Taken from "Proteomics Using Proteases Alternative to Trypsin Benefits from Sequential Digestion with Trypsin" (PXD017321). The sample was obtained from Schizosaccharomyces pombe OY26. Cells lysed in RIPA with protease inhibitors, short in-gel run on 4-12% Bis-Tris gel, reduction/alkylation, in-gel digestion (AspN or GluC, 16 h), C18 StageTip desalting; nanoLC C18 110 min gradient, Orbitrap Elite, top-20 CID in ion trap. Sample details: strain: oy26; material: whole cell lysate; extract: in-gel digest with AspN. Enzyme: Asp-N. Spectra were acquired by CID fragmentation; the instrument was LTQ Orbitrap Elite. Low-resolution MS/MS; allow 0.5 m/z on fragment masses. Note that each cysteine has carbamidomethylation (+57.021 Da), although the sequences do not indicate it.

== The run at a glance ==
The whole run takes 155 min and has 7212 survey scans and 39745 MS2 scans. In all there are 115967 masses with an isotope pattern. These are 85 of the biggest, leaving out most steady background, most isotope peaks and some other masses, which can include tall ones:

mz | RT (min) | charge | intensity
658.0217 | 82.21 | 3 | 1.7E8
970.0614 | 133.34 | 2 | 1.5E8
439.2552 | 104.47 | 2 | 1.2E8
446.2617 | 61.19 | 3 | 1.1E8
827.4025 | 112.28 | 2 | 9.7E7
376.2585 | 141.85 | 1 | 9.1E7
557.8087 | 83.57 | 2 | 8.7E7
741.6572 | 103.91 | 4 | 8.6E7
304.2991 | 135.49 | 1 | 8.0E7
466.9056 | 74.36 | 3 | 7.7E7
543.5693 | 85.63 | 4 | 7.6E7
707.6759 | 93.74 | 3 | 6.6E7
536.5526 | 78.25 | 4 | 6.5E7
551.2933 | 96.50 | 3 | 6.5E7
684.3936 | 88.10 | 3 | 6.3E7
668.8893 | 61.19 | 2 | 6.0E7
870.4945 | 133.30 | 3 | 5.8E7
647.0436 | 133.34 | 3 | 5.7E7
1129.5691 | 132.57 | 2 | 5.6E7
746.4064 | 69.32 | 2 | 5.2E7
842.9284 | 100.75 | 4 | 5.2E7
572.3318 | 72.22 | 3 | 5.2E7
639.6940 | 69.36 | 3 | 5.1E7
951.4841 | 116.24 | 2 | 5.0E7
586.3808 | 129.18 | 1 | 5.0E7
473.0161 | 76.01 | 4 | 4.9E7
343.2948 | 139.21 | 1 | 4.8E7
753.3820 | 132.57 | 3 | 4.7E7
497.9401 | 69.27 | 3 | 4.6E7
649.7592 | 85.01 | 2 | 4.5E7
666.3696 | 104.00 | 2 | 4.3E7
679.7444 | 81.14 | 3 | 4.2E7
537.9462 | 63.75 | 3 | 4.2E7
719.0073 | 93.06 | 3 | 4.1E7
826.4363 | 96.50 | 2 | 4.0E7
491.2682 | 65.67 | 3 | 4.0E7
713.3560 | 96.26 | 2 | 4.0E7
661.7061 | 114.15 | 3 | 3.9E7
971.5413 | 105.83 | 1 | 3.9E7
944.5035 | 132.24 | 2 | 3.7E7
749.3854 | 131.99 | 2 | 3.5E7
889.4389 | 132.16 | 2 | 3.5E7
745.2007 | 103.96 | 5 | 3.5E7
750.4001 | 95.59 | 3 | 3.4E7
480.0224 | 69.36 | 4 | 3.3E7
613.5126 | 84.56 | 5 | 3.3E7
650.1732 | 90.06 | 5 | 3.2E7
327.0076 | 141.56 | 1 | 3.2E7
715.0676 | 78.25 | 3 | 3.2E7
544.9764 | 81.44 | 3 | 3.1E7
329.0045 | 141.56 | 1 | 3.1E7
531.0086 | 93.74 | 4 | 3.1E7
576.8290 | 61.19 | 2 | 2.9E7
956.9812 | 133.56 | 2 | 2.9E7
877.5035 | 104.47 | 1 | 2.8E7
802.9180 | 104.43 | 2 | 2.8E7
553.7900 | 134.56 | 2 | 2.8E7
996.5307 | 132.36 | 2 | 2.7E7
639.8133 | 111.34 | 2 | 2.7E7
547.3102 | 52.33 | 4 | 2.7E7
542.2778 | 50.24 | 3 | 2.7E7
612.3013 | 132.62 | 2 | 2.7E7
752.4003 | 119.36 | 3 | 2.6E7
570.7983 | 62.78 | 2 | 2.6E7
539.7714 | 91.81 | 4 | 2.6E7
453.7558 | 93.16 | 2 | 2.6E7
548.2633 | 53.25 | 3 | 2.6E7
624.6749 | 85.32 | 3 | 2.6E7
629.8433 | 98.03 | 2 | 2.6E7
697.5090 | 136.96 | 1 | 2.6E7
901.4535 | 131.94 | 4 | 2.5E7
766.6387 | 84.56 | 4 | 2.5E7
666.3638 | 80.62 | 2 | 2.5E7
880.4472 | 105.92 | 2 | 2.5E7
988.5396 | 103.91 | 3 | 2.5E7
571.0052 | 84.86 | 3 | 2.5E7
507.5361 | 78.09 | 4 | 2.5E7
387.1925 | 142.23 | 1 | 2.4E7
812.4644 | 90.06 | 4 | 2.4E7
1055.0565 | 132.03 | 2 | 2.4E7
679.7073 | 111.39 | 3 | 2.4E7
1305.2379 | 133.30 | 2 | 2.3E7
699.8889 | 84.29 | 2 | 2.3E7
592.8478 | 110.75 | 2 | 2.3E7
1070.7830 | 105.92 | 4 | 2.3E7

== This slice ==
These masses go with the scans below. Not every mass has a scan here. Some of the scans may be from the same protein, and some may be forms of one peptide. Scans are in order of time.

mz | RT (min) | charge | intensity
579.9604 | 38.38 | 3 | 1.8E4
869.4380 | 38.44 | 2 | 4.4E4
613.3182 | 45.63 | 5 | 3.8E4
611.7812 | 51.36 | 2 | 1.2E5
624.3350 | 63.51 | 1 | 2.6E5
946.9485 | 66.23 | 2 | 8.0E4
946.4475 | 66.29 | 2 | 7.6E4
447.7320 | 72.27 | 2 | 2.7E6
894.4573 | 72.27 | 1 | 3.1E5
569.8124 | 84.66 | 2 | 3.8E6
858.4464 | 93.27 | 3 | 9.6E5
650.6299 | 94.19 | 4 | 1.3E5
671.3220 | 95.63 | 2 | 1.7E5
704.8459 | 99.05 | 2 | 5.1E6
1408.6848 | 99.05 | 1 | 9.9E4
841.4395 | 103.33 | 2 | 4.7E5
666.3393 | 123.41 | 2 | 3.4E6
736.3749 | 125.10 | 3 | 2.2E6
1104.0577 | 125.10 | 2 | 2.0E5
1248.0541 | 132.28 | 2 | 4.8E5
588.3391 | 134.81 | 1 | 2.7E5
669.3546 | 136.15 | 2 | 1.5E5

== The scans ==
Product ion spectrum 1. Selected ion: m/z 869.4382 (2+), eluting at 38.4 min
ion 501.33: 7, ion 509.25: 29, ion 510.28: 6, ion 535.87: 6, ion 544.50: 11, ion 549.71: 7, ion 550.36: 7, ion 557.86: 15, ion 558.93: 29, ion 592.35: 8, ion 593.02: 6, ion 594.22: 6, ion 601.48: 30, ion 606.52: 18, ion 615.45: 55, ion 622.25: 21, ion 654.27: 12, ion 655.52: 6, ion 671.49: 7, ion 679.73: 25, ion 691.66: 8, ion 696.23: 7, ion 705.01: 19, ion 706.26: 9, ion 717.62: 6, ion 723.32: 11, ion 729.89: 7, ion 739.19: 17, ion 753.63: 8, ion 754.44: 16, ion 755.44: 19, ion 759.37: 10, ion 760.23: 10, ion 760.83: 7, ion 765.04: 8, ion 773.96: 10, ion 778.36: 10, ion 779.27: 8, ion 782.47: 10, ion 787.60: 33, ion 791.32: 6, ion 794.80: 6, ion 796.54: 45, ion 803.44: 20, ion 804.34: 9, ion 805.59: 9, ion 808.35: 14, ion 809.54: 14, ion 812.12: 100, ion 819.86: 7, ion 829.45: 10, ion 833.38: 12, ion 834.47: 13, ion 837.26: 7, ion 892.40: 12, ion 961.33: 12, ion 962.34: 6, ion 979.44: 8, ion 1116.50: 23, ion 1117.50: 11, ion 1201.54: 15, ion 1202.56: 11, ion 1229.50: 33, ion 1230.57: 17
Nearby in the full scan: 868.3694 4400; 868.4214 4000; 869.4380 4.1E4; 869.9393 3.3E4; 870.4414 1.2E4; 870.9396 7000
Top candidate: DGRKNYSASHIKSFQ, secure, 99%
Protein: Cytoplasmic 60S subunit biogenesis factor SPCC550.15c (SPCC550.15c, O59811)
What each peak is:
509.25 y4+
622.25 y5+
759.37 y6+
812.12 y14++
892.40 b8+
979.44 b9+
1116.50 b10+
1229.50 b11+
615.45 b11++
796.54 b14++
829.45 y7-NH3+
961.33 b9-H2O+
510.28 y4+ isotope
1117.50 b10+ isotope
1230.57 b11+ isotope

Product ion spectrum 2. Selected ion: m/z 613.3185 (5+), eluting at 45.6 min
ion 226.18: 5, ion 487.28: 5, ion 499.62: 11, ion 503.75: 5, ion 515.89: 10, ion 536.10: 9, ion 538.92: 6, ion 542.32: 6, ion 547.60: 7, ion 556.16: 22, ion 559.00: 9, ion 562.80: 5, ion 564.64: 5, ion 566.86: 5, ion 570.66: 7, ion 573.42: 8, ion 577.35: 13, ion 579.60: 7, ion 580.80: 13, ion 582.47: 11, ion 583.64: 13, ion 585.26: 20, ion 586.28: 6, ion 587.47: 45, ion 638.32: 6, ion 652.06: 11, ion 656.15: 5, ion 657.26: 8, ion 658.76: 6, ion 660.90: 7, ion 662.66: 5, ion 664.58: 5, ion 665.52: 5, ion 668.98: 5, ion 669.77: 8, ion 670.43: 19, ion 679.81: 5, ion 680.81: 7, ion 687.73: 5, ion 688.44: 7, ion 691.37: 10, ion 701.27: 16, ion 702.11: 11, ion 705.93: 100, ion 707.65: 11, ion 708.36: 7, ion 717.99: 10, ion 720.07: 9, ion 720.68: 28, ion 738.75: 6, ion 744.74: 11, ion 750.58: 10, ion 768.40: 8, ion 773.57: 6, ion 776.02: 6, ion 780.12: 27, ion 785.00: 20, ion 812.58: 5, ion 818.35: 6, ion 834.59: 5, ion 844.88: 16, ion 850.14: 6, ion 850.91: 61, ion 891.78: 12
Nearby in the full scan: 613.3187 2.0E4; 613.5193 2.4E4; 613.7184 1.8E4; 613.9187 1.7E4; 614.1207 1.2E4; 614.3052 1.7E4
Top candidate: DKAAKPDGEIKKNVETEVTSRSTSSQEK, probable, 90%
Protein: Uncharacterized protein C713.09 (SPBC713.09, Q9C1W6)
What each peak is:
785.00 y14++
834.59 y15++
891.78 y16++
717.99 y19+++
780.12 y21+++
850.91 y23+++
577.35 b11++
226.18 b2-H2O+
708.36 b7-H2O+

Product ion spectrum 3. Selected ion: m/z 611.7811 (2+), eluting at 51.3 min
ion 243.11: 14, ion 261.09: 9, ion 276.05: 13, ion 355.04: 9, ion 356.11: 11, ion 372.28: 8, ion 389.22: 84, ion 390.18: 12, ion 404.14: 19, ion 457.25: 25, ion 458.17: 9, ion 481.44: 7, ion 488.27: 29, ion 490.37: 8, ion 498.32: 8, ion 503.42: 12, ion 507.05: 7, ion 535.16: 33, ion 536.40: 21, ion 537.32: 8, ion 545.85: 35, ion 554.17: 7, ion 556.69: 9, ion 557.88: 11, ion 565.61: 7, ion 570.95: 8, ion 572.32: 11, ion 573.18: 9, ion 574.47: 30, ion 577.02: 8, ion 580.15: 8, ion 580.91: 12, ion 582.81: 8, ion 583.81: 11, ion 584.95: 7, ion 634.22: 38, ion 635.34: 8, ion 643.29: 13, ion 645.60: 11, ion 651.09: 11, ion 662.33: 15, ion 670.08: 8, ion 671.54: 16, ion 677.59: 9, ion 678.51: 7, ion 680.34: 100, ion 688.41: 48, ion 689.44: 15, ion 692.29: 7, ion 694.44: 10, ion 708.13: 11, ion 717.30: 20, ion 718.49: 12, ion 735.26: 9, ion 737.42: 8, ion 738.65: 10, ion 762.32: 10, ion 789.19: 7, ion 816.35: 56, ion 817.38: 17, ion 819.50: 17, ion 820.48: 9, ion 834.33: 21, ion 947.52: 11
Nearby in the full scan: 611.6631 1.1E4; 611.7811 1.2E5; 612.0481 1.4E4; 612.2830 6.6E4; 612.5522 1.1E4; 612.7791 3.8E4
Top candidate: DCQMVTVKQGG, secure, 99%
Protein: Translationally-controlled tumor protein homolog (p23fy, Q10344)
What each peak is:
261.09 y3+
389.22 y4+
488.27 y5+
688.41 y7+
819.50 y8+
947.52 y9+
554.17 y10++
276.05 b2+
404.14 b3+
535.16 b4+
634.22 b5+
735.26 b6+
834.33 b7+
545.85 b9++
243.11 y3-H2O+
572.32 y6-NH3+
717.30 b6-H2O+
816.35 b7-H2O+
507.05 a4+
390.18 y4+ isotope
635.34 b5+ isotope
689.44 y7+ isotope
718.49 b6-H2O+ isotope
817.38 b7-H2O+ isotope
820.48 y8+ isotope

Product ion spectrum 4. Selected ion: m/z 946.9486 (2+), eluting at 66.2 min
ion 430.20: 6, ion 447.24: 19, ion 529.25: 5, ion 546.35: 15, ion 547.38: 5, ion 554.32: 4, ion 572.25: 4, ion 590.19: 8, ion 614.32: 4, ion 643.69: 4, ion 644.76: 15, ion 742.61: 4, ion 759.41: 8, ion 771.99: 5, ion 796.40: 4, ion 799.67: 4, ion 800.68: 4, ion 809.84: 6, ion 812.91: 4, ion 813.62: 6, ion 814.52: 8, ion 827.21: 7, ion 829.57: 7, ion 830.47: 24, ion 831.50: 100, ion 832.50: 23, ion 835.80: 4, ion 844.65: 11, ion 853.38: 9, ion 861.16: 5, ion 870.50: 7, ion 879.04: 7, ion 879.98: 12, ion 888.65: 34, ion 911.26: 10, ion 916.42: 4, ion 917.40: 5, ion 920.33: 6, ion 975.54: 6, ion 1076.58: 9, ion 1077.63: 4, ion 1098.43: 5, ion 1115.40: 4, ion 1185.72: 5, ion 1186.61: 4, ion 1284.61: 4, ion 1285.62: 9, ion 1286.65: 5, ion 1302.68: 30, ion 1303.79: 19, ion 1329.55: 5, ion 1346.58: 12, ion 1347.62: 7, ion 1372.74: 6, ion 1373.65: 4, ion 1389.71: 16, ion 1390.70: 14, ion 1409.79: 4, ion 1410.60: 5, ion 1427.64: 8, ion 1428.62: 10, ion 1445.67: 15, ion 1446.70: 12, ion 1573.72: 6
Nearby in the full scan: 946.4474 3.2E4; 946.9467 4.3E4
Top candidate: DASTQSPETSENVVKNSV at M+1, secure, 99%
Protein: Uncharacterized protein C713.09 (SPBC713.09, Q9C1W6)
What each peak is:
447.24 y4+
546.35 y5+
759.41 y7+
888.65 y8+
975.54 y9+
1076.58 y10+
1302.68 y12+
1389.71 y13+
853.38 y16++
590.19 b6+
917.40 b9+
1346.58 b13+
1445.67 b14+
1573.72 b15+
430.20 y4-NH3+
529.25 y5-NH3+
870.50 y8-H2O+
1284.61 y12-H2O+
1285.62 y12-NH3+
1372.74 y13-NH3+
879.98 y17-H2O++
572.25 b6-H2O+
1115.40 b11-H2O+
1329.55 b13-NH3+
1427.64 b14-H2O+
1428.62 b14-NH3+
844.65 b16++ or y16-H2O++
547.38 y5+ isotope
1077.63 y10+ isotope
1286.65 y12-NH3+ isotope
1303.79 y12+ isotope
1347.62 b13+ isotope
1373.65 y13-NH3+ isotope
1390.70 y13+ isotope
1446.70 b14+ isotope

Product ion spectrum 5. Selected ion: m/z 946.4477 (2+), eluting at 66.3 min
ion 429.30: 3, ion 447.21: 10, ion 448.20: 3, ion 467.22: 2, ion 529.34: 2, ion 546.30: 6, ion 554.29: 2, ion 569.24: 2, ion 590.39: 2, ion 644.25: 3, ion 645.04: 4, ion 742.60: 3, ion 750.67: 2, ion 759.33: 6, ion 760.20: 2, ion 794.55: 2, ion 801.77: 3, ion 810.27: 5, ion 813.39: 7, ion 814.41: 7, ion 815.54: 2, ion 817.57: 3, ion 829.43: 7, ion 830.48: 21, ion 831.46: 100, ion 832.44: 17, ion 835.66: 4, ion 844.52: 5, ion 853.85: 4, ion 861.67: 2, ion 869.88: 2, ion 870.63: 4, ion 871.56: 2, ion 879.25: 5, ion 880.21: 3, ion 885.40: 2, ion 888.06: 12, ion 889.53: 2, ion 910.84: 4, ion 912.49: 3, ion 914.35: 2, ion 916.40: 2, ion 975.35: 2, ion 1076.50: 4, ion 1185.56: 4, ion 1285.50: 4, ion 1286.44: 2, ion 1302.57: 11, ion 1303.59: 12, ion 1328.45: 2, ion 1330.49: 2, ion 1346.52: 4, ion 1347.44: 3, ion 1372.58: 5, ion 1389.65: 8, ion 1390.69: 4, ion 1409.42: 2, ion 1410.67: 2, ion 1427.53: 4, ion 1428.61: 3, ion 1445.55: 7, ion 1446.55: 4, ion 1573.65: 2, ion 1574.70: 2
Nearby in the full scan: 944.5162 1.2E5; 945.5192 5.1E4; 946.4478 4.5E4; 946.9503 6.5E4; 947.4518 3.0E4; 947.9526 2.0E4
Top candidate: DASTQSPETSENVVKNSV, secure, 99%
Protein: Uncharacterized protein C713.09 (SPBC713.09, Q9C1W6)
What each peak is:
447.21 y4+
546.30 y5+
759.33 y7+
975.35 y9+
1076.50 y10+
1302.57 y12+
1389.65 y13+
1346.52 b13+
1445.55 b14+
1573.65 b15+
888.06 b17++
1285.50 y12-NH3+
1372.58 y13-NH3+
1328.45 b13-H2O+
1427.53 b14-H2O+
448.20 y4+ isotope
760.20 y7+ isotope
1286.44 y12-NH3+ isotope
1347.44 b13+ isotope
1390.69 y13+ isotope
1446.55 b14+ isotope
1574.70 b15+ isotope

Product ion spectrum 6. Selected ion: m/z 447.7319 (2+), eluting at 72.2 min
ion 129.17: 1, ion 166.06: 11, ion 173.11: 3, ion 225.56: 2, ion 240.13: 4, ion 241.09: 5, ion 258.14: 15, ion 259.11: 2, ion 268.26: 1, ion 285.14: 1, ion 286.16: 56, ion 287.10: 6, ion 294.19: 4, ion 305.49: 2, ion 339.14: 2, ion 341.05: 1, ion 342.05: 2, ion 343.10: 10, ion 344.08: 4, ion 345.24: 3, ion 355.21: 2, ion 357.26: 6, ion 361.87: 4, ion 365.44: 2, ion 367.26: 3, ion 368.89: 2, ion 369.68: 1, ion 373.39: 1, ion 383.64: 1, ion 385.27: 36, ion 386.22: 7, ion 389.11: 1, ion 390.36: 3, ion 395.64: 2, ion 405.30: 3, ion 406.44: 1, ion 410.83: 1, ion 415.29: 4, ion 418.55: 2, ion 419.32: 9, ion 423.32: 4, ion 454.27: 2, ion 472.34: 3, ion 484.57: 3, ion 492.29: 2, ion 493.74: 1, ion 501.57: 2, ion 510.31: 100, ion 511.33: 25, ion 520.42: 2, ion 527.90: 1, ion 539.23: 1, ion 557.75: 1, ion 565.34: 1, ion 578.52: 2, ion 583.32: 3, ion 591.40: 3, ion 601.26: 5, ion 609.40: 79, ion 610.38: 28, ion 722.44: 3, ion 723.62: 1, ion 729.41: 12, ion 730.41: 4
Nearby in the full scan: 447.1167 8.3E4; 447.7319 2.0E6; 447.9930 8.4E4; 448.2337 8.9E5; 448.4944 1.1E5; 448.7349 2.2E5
Top candidate: DGLVSEKF, secure, 99%
Protein: Translationally-controlled tumor protein homolog (p23fy, Q10344)
What each peak is:
166.06 y1+
294.19 y2+
423.32 y3+
510.31 y4+
609.40 y5+
722.44 y6+
361.87 y6++
390.36 y7++
173.11 b2+
286.16 b3+
385.27 b4+
472.34 b5+
601.26 b6+
729.41 b7+
405.30 y3-H2O+
591.40 y5-H2O+
367.26 b4-H2O+
454.27 b5-H2O+
583.32 b6-H2O+
258.14 a3+
357.26 a4+
386.22 b4+ isotope
511.33 y4+ isotope
610.38 y5+ isotope
723.62 y6+ isotope
730.41 b7+ isotope

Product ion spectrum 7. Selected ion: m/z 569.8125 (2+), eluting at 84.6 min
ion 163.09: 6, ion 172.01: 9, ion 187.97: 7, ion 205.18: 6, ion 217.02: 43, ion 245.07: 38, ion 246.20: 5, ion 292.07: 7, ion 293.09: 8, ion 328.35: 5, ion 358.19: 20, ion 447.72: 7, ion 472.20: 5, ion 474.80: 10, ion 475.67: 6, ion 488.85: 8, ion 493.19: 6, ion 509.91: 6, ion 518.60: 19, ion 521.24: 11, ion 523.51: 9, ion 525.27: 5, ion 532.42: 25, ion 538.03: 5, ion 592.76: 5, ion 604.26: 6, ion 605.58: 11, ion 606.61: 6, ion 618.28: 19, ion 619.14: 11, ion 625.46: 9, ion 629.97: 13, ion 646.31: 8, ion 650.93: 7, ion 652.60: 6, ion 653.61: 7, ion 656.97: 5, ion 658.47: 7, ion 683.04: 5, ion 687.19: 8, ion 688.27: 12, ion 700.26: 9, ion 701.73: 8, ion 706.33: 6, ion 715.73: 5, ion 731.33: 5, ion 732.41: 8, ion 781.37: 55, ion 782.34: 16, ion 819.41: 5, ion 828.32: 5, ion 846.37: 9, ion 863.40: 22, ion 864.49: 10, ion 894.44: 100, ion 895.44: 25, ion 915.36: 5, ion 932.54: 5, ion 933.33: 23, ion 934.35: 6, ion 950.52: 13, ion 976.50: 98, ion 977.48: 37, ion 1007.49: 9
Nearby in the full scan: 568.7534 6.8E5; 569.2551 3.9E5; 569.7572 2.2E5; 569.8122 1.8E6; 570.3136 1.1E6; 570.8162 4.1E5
Top candidate: MLLYKDVISG, secure, 99%
Protein: Translationally-controlled tumor protein homolog (p23fy, Q10344)
What each peak is:
163.09 y2+
618.28 y6+
781.37 y7+
894.44 y8+
447.72 y8++
1007.49 y9+
245.07 b2+
358.19 b3+
521.24 b4+
863.40 b7+
976.50 b8+
488.85 b8++
532.42 b9++
472.20 y5-H2O+
846.37 b7-NH3+
217.02 a2+
493.19 a4+
782.34 y7+ isotope
864.49 b7+ isotope
895.44 y8+ isotope
977.48 b8+ isotope

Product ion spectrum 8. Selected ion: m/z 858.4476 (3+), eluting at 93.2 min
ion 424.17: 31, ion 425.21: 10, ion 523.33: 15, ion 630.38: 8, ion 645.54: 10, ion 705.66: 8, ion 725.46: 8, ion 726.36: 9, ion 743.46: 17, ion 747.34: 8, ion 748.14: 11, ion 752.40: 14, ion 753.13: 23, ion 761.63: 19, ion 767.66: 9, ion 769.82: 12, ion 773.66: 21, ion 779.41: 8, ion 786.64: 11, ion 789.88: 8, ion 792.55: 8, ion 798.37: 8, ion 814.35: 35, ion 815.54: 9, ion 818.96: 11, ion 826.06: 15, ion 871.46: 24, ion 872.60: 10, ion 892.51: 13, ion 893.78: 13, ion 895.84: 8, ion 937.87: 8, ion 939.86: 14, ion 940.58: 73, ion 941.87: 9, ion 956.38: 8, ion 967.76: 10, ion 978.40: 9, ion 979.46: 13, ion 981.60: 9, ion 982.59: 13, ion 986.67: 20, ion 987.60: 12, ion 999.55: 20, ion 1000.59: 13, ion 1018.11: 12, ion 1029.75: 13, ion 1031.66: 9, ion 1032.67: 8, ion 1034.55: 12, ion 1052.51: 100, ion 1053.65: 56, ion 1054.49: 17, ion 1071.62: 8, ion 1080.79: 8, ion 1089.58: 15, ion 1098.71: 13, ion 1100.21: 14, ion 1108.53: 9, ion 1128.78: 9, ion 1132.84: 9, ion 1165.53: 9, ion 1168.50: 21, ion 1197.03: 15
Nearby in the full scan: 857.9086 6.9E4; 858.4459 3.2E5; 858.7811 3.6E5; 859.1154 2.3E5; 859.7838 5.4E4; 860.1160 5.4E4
Top candidate: [+42.0106]-SFFVQKLSEKATIPTKGSANSAGY, secure, 99%
Protein: Probable deoxyuridine 5'-triphosphate nucleotidohydrolase (SPAC644.05c, Q9P6Q5)
What each peak is:
726.36 y8+
1052.51 y11+
1165.53 y12+
424.17 b3+
523.33 b4+
779.41 b6+
892.51 b7+
979.46 b8+
1108.53 b9+
761.63 b13++
1132.84 b21++
1168.50 b22++
1197.03 b23++
1034.55 y11-H2O+
425.21 b3+ isotope
1053.65 y11+ isotope

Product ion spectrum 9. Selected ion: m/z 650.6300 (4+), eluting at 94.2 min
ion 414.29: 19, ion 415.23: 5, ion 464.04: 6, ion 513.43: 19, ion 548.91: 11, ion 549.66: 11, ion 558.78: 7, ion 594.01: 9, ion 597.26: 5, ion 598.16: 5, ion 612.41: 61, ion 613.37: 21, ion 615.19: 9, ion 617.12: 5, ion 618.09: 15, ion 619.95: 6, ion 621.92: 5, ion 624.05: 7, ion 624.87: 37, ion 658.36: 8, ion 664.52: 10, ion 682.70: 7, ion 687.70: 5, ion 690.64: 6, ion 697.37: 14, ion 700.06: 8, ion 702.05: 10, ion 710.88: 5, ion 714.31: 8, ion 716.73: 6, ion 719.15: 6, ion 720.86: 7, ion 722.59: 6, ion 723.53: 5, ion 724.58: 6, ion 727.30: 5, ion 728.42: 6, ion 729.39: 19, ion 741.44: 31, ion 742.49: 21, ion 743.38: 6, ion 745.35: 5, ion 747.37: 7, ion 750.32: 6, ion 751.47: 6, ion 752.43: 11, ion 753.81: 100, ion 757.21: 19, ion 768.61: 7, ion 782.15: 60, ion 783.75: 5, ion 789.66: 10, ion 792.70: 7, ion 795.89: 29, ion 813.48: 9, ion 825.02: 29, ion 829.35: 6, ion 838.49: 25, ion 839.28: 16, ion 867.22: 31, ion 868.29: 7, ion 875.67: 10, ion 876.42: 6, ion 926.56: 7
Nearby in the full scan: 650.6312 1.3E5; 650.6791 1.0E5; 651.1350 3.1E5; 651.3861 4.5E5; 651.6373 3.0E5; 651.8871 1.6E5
Top candidate: unknown

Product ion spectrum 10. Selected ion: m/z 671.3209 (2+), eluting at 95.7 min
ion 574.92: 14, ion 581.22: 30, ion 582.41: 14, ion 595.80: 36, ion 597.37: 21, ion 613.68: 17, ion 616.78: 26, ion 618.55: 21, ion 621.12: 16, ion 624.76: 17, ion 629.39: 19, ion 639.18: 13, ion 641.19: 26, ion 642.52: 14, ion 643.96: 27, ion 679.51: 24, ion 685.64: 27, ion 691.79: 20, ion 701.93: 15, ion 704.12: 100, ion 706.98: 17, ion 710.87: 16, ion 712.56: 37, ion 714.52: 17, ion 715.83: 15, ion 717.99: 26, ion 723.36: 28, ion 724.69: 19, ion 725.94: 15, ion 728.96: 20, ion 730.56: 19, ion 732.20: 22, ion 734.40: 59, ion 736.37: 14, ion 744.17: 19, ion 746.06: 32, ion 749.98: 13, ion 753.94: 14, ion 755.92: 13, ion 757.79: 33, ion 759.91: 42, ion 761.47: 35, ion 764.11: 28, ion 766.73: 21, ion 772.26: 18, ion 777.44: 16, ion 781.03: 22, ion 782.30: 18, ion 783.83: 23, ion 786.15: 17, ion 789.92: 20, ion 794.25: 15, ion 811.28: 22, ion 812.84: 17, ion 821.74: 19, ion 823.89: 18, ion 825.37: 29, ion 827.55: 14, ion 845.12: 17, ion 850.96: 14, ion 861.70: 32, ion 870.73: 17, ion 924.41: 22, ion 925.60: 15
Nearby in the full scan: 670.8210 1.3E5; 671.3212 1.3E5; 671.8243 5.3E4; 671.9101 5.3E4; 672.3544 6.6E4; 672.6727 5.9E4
Top candidate: DAMVVLMNYRE at M+1, uncertain, 40%
Protein: Translationally-controlled tumor protein homolog (p23fy, Q10344), if the peptide is right
What each peak is:
581.22 y4+
825.37 y6+
924.41 y7+
582.41 y4+ isotope
925.60 y7+ isotope

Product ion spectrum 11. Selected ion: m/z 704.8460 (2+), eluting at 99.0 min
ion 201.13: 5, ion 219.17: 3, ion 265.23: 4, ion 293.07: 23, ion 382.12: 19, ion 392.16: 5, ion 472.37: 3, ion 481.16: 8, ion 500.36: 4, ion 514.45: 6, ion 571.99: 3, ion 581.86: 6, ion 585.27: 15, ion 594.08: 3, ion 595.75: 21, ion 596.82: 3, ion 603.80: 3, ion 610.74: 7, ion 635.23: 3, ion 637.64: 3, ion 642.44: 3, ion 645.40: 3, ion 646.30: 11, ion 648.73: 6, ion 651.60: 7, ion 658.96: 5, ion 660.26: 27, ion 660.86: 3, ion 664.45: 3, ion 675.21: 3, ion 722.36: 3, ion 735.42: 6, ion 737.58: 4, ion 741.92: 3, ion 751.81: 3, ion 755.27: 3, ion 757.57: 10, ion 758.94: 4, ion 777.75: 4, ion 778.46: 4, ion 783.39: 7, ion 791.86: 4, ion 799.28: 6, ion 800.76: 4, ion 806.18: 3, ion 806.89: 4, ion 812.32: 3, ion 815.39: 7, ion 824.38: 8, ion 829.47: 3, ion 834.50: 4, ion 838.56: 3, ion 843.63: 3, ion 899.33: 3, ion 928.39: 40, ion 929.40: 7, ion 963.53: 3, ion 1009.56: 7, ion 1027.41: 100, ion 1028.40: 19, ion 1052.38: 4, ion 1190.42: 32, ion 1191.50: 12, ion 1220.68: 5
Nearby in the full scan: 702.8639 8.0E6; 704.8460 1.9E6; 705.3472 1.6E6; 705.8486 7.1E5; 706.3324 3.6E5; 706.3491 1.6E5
Top candidate: DLKEVDDIVYEA, secure, 99%
Protein: Translationally-controlled tumor protein homolog (p23fy, Q10344)
What each peak is:
219.17 y2+
382.12 y3+
481.16 y4+
824.38 y7+
1052.38 y9+
585.27 b5+
815.39 b7+
928.39 b8+
1027.41 b9+
1190.42 b10+
595.75 b10++
660.26 b11++
1009.56 b9-H2O+
929.40 b8+ isotope
1028.40 b9+ isotope
1191.50 b10+ isotope

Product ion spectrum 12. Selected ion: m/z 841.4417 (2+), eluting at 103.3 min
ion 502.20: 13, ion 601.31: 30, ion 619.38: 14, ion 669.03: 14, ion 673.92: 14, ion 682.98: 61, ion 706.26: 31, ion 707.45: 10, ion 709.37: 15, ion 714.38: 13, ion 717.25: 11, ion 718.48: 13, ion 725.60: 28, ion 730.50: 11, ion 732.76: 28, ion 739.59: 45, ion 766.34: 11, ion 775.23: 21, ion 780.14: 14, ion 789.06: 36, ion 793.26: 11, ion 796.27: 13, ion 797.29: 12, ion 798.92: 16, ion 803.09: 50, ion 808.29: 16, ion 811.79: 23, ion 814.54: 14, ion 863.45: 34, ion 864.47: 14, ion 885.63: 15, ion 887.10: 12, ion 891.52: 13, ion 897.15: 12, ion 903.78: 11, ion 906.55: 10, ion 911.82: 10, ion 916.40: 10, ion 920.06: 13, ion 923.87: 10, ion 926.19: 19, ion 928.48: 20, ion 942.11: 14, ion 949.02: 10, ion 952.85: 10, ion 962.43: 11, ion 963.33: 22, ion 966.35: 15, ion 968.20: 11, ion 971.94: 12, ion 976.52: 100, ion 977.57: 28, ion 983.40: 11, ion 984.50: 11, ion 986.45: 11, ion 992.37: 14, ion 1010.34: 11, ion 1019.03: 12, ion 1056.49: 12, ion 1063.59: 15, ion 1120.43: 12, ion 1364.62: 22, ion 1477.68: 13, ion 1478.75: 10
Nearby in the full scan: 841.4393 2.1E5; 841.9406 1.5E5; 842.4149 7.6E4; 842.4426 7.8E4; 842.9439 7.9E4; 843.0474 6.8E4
Against scan 7, the neutral mass is about 543.26 Da heavier. Recurring here: that scan's b7+ and b8+. Shifted by that mass: that scan's y2+ to 706.26 (y7+ here).
Top candidate: MLLYKDVISGDELVS, secure, 98%
Protein: Translationally-controlled tumor protein homolog (p23fy, Q10344)
What each peak is:
619.38 y6+
706.26 y7+
863.45 b7+
976.52 b8+
1063.59 b9+
1364.62 b12+
682.98 b12++
1477.68 b13+
739.59 b13++
789.06 b14++
707.45 y7+ isotope
864.47 b7+ isotope
977.57 b8+ isotope
1478.75 b13+ isotope

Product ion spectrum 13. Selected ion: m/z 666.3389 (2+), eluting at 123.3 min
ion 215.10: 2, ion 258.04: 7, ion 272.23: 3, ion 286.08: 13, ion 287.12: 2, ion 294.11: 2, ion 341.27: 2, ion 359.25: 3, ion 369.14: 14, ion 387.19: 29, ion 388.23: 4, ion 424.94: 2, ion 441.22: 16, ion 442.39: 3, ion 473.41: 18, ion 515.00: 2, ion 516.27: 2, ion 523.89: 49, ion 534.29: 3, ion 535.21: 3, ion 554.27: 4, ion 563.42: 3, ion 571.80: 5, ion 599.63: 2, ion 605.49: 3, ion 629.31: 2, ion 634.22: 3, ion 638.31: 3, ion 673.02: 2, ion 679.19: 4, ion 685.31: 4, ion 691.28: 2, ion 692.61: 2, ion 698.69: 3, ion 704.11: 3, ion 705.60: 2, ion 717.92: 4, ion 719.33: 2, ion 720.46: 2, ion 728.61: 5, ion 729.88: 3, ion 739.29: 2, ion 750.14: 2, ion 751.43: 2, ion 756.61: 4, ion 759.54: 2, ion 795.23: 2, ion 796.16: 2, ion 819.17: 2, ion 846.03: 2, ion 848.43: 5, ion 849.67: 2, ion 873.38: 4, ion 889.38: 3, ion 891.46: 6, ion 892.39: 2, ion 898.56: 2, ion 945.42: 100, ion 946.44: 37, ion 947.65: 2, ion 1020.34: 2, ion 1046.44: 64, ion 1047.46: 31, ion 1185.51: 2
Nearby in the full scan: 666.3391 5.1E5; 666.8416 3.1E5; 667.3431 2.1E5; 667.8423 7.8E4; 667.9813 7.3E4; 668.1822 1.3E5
Top candidate: DGITPYMIFFK, secure, 99%
Protein: Translationally-controlled tumor protein homolog (p23fy, Q10344)
What each peak is:
294.11 y2+
441.22 y3+
554.27 y4+
685.31 y5+
848.43 y6+
945.42 y7+
473.41 y7++
1046.44 y8+
523.89 y8++
286.08 b3+
387.19 b4+
891.46 b8+
1185.51 b10+
369.14 b4-H2O+
629.31 b6-H2O+
873.38 b8-H2O+
258.04 a3+
359.25 a4+
388.23 b4+ isotope
442.39 y3+ isotope
892.39 b8+ isotope
946.44 y7+ isotope
1047.46 y8+ isotope

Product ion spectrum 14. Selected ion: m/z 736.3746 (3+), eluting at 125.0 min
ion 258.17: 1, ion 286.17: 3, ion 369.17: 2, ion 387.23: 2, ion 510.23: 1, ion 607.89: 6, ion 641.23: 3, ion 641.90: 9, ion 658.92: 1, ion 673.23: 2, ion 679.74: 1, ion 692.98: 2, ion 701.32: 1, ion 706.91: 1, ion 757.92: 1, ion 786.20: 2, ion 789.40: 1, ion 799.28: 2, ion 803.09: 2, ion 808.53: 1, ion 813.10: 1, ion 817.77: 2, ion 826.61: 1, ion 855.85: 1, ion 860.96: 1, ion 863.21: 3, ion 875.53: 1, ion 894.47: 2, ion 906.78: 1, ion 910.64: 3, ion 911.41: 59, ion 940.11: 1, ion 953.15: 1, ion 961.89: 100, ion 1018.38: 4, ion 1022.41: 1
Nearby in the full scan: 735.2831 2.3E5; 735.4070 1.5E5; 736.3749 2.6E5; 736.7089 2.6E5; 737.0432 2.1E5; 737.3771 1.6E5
Against scan 13, this peptide measures about 875.44 Da heavier. Recurring here: scan 13's b3+ and b4+. Shifted by that mass, divided by the ion's charge: scan 13's y7++ to 911.41 (y15++ here), y8++ to 961.89 (y16++ here).
Top candidate: DGITPYMIFFKDGLVSEKF, probable, 90%
Protein: Translationally-controlled tumor protein homolog (p23fy, Q10344)
What each peak is:
911.41 y15++
607.89 y15+++
961.89 y16++
1018.38 y17++
286.17 b3+
387.23 b4+

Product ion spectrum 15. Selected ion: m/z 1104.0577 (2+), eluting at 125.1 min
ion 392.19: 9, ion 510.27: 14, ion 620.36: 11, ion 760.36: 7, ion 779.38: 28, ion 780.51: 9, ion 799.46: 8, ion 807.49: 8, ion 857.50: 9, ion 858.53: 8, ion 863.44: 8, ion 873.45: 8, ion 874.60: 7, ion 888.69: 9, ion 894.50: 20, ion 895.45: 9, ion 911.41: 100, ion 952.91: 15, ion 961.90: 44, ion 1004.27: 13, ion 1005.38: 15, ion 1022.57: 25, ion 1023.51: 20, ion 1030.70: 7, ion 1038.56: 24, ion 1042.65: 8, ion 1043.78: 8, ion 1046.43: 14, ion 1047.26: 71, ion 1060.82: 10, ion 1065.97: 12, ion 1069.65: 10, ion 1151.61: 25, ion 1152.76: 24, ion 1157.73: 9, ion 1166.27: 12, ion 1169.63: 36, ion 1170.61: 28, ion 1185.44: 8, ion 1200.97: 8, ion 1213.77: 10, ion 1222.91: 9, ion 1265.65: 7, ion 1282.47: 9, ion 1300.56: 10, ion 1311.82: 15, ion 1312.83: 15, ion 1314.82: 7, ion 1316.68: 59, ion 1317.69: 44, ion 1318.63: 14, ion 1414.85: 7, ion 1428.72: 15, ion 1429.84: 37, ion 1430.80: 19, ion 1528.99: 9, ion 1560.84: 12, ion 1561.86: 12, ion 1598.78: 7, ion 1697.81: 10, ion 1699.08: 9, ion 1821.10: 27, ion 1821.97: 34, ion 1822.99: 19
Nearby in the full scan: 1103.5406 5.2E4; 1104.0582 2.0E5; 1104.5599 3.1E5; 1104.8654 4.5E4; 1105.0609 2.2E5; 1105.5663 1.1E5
Compared with scan 13, the neutral mass is about 875.44 Da heavier. The peaks in common include scan 13's b10+. Shifted by that mass: scan 13's y2+ to 1169.63 (y10+ here), y3+ to 1316.68 (y11+ here), y4+ to 1429.84 (y12+ here), y5+ to 1560.84 (y13+ here), y7+ to 1821.10 (y15+ here).
Top candidate: DGITPYMIFFKDGLVSEKF, secure, 99%
Protein: Translationally-controlled tumor protein homolog (p23fy, Q10344)
What each peak is:
510.27 y4+
779.38 y7+
894.50 y8+
1022.57 y9+
1169.63 y10+
1316.68 y11+
1429.84 y12+
1560.84 y13+
1821.10 y15+
911.41 y15++
961.90 y16++
1038.56 b9+
1185.44 b10+
1428.72 b12+
1598.78 b14+
1697.81 b15+
1151.61 y10-H2O+
760.36 b7-H2O+
873.45 b8-H2O+
863.44 a8+
780.51 y7+ isotope
895.45 y8+ isotope
1023.51 y9+ isotope
1170.61 y10+ isotope
1317.69 y11+ isotope
1430.80 y12+ isotope
1561.86 y13+ isotope
1821.97 y15+ isotope

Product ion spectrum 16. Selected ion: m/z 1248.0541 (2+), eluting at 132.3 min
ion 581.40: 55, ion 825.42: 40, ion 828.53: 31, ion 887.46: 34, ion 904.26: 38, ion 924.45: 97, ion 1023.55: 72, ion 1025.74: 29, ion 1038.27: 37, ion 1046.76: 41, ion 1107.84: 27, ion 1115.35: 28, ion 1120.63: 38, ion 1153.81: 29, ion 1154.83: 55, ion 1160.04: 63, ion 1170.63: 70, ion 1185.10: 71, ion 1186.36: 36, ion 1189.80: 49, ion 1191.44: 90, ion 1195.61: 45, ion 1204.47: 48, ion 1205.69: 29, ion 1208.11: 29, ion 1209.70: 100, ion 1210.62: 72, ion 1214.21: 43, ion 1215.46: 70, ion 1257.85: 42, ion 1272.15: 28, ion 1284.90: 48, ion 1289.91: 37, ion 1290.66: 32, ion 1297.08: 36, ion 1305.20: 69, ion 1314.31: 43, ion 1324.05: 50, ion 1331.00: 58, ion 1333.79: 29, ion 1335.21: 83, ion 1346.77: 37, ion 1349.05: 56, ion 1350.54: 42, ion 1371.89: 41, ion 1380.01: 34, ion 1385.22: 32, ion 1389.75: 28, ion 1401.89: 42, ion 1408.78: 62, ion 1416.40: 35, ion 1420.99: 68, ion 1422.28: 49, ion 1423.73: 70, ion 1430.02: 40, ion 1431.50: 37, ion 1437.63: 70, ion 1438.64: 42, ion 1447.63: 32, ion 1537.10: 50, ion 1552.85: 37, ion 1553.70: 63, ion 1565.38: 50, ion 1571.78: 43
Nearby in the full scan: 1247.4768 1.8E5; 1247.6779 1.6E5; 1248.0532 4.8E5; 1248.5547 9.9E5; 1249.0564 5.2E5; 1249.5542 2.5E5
Top candidate: DFYIGESMDPDAMVVLMNYRE, probable, 90%
Protein: Translationally-controlled tumor protein homolog (p23fy, Q10344)
What each peak is:
581.40 y4+
825.42 y6+
924.45 y7+
1023.55 y8+
1154.83 y9+
1437.63 y12+
1552.85 y13+
1571.78 b14+
1438.64 y12+ isotope

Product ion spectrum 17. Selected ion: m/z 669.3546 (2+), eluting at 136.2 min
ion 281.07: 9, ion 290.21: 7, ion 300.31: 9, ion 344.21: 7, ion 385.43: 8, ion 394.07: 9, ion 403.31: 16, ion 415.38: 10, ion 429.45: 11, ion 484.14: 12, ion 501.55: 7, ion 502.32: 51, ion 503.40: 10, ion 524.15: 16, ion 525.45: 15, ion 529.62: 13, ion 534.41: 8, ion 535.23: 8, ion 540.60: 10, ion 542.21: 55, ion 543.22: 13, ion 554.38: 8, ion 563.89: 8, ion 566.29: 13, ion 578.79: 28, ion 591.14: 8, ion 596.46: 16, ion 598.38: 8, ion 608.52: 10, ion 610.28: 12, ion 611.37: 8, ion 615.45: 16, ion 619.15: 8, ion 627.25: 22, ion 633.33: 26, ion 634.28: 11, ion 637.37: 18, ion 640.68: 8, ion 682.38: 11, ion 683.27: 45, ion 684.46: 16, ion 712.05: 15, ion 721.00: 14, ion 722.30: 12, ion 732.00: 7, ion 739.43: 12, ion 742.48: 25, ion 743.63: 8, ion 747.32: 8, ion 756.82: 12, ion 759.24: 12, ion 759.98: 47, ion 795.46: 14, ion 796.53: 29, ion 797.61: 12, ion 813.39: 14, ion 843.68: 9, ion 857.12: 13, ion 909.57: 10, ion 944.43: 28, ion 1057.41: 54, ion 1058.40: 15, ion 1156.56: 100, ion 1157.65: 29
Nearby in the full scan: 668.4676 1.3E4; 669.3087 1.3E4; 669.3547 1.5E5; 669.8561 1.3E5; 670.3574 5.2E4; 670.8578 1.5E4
Top candidate: DAIELLSAMLVY, secure, 99%
Protein: Cyclin-dependent kinase 1 (cdc2, P04551)
What each peak is:
281.07 y2+
394.07 y3+
596.46 y5+
683.27 y6+
796.53 y7+
909.57 y8+
300.31 b3+
542.21 b5+
742.48 b7+
813.39 b8+
944.43 b9+
1057.41 b10+
1156.56 b11+
524.15 b5-H2O+
637.37 b6-H2O+
795.46 b8-H2O+
543.22 b5+ isotope
684.46 y6+ isotope
743.63 b7+ isotope
797.61 y7+ isotope
1058.40 b10+ isotope
1157.65 b11+ isotope

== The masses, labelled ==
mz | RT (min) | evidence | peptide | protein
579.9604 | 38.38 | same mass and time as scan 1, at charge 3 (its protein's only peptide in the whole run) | DGRKNYSASHIKSFQ | SPCC550.15c (rests on one peptide)
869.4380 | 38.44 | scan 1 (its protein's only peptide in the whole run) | DGRKNYSASHIKSFQ | SPCC550.15c (rests on one peptide)
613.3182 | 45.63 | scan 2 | DKAAKPDGEIKKNVETEVTSRSTSSQEK | SPBC713.09
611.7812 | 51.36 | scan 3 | DCQMVTVKQGG | p23fy
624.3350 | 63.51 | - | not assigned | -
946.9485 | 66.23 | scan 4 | DASTQSPETSENVVKNSV at M+1 | SPBC713.09
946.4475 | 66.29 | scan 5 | DASTQSPETSENVVKNSV | SPBC713.09
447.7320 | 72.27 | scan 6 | DGLVSEKF | p23fy
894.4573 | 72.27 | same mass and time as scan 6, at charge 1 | DGLVSEKF | p23fy
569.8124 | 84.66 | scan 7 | MLLYKDVISG | p23fy
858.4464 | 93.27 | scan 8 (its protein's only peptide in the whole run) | [+42.0106]-SFFVQKLSEKATIPTKGSANSAGY | SPAC644.05c (rests on one peptide)
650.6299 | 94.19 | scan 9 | not assigned | -
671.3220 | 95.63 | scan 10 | DAMVVLMNYRE at M+1 (only a guess) | p23fy, if the peptide is right
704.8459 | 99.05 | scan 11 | DLKEVDDIVYEA | p23fy
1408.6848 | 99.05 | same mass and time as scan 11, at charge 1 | DLKEVDDIVYEA | p23fy
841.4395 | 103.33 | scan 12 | MLLYKDVISGDELVS | p23fy
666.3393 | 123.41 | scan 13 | DGITPYMIFFK | p23fy
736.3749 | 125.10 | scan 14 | DGITPYMIFFKDGLVSEKF | p23fy
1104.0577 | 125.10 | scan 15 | DGITPYMIFFKDGLVSEKF | p23fy
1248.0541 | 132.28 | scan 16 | DFYIGESMDPDAMVVLMNYRE | p23fy
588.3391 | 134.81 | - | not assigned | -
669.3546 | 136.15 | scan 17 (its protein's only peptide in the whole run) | DAIELLSAMLVY | cdc2 (rests on one peptide)

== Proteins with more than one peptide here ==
- Scans 2, 4 and 5: 2 peptides of Uncharacterized protein C713.09 (SPBC713.09, Q9C1W6). These scans cover residues 82-99 and 119-146 of its 395 residues.
- Scans 3, 6, 7, 11, 12, 13, 14, 15 and 16: 8 peptides of Translationally-controlled tumor protein homolog (p23fy, Q10344). These scans cover residues 1-15, 19-41 and 129-168 of its 168 residues. Scan 10 may belong here too.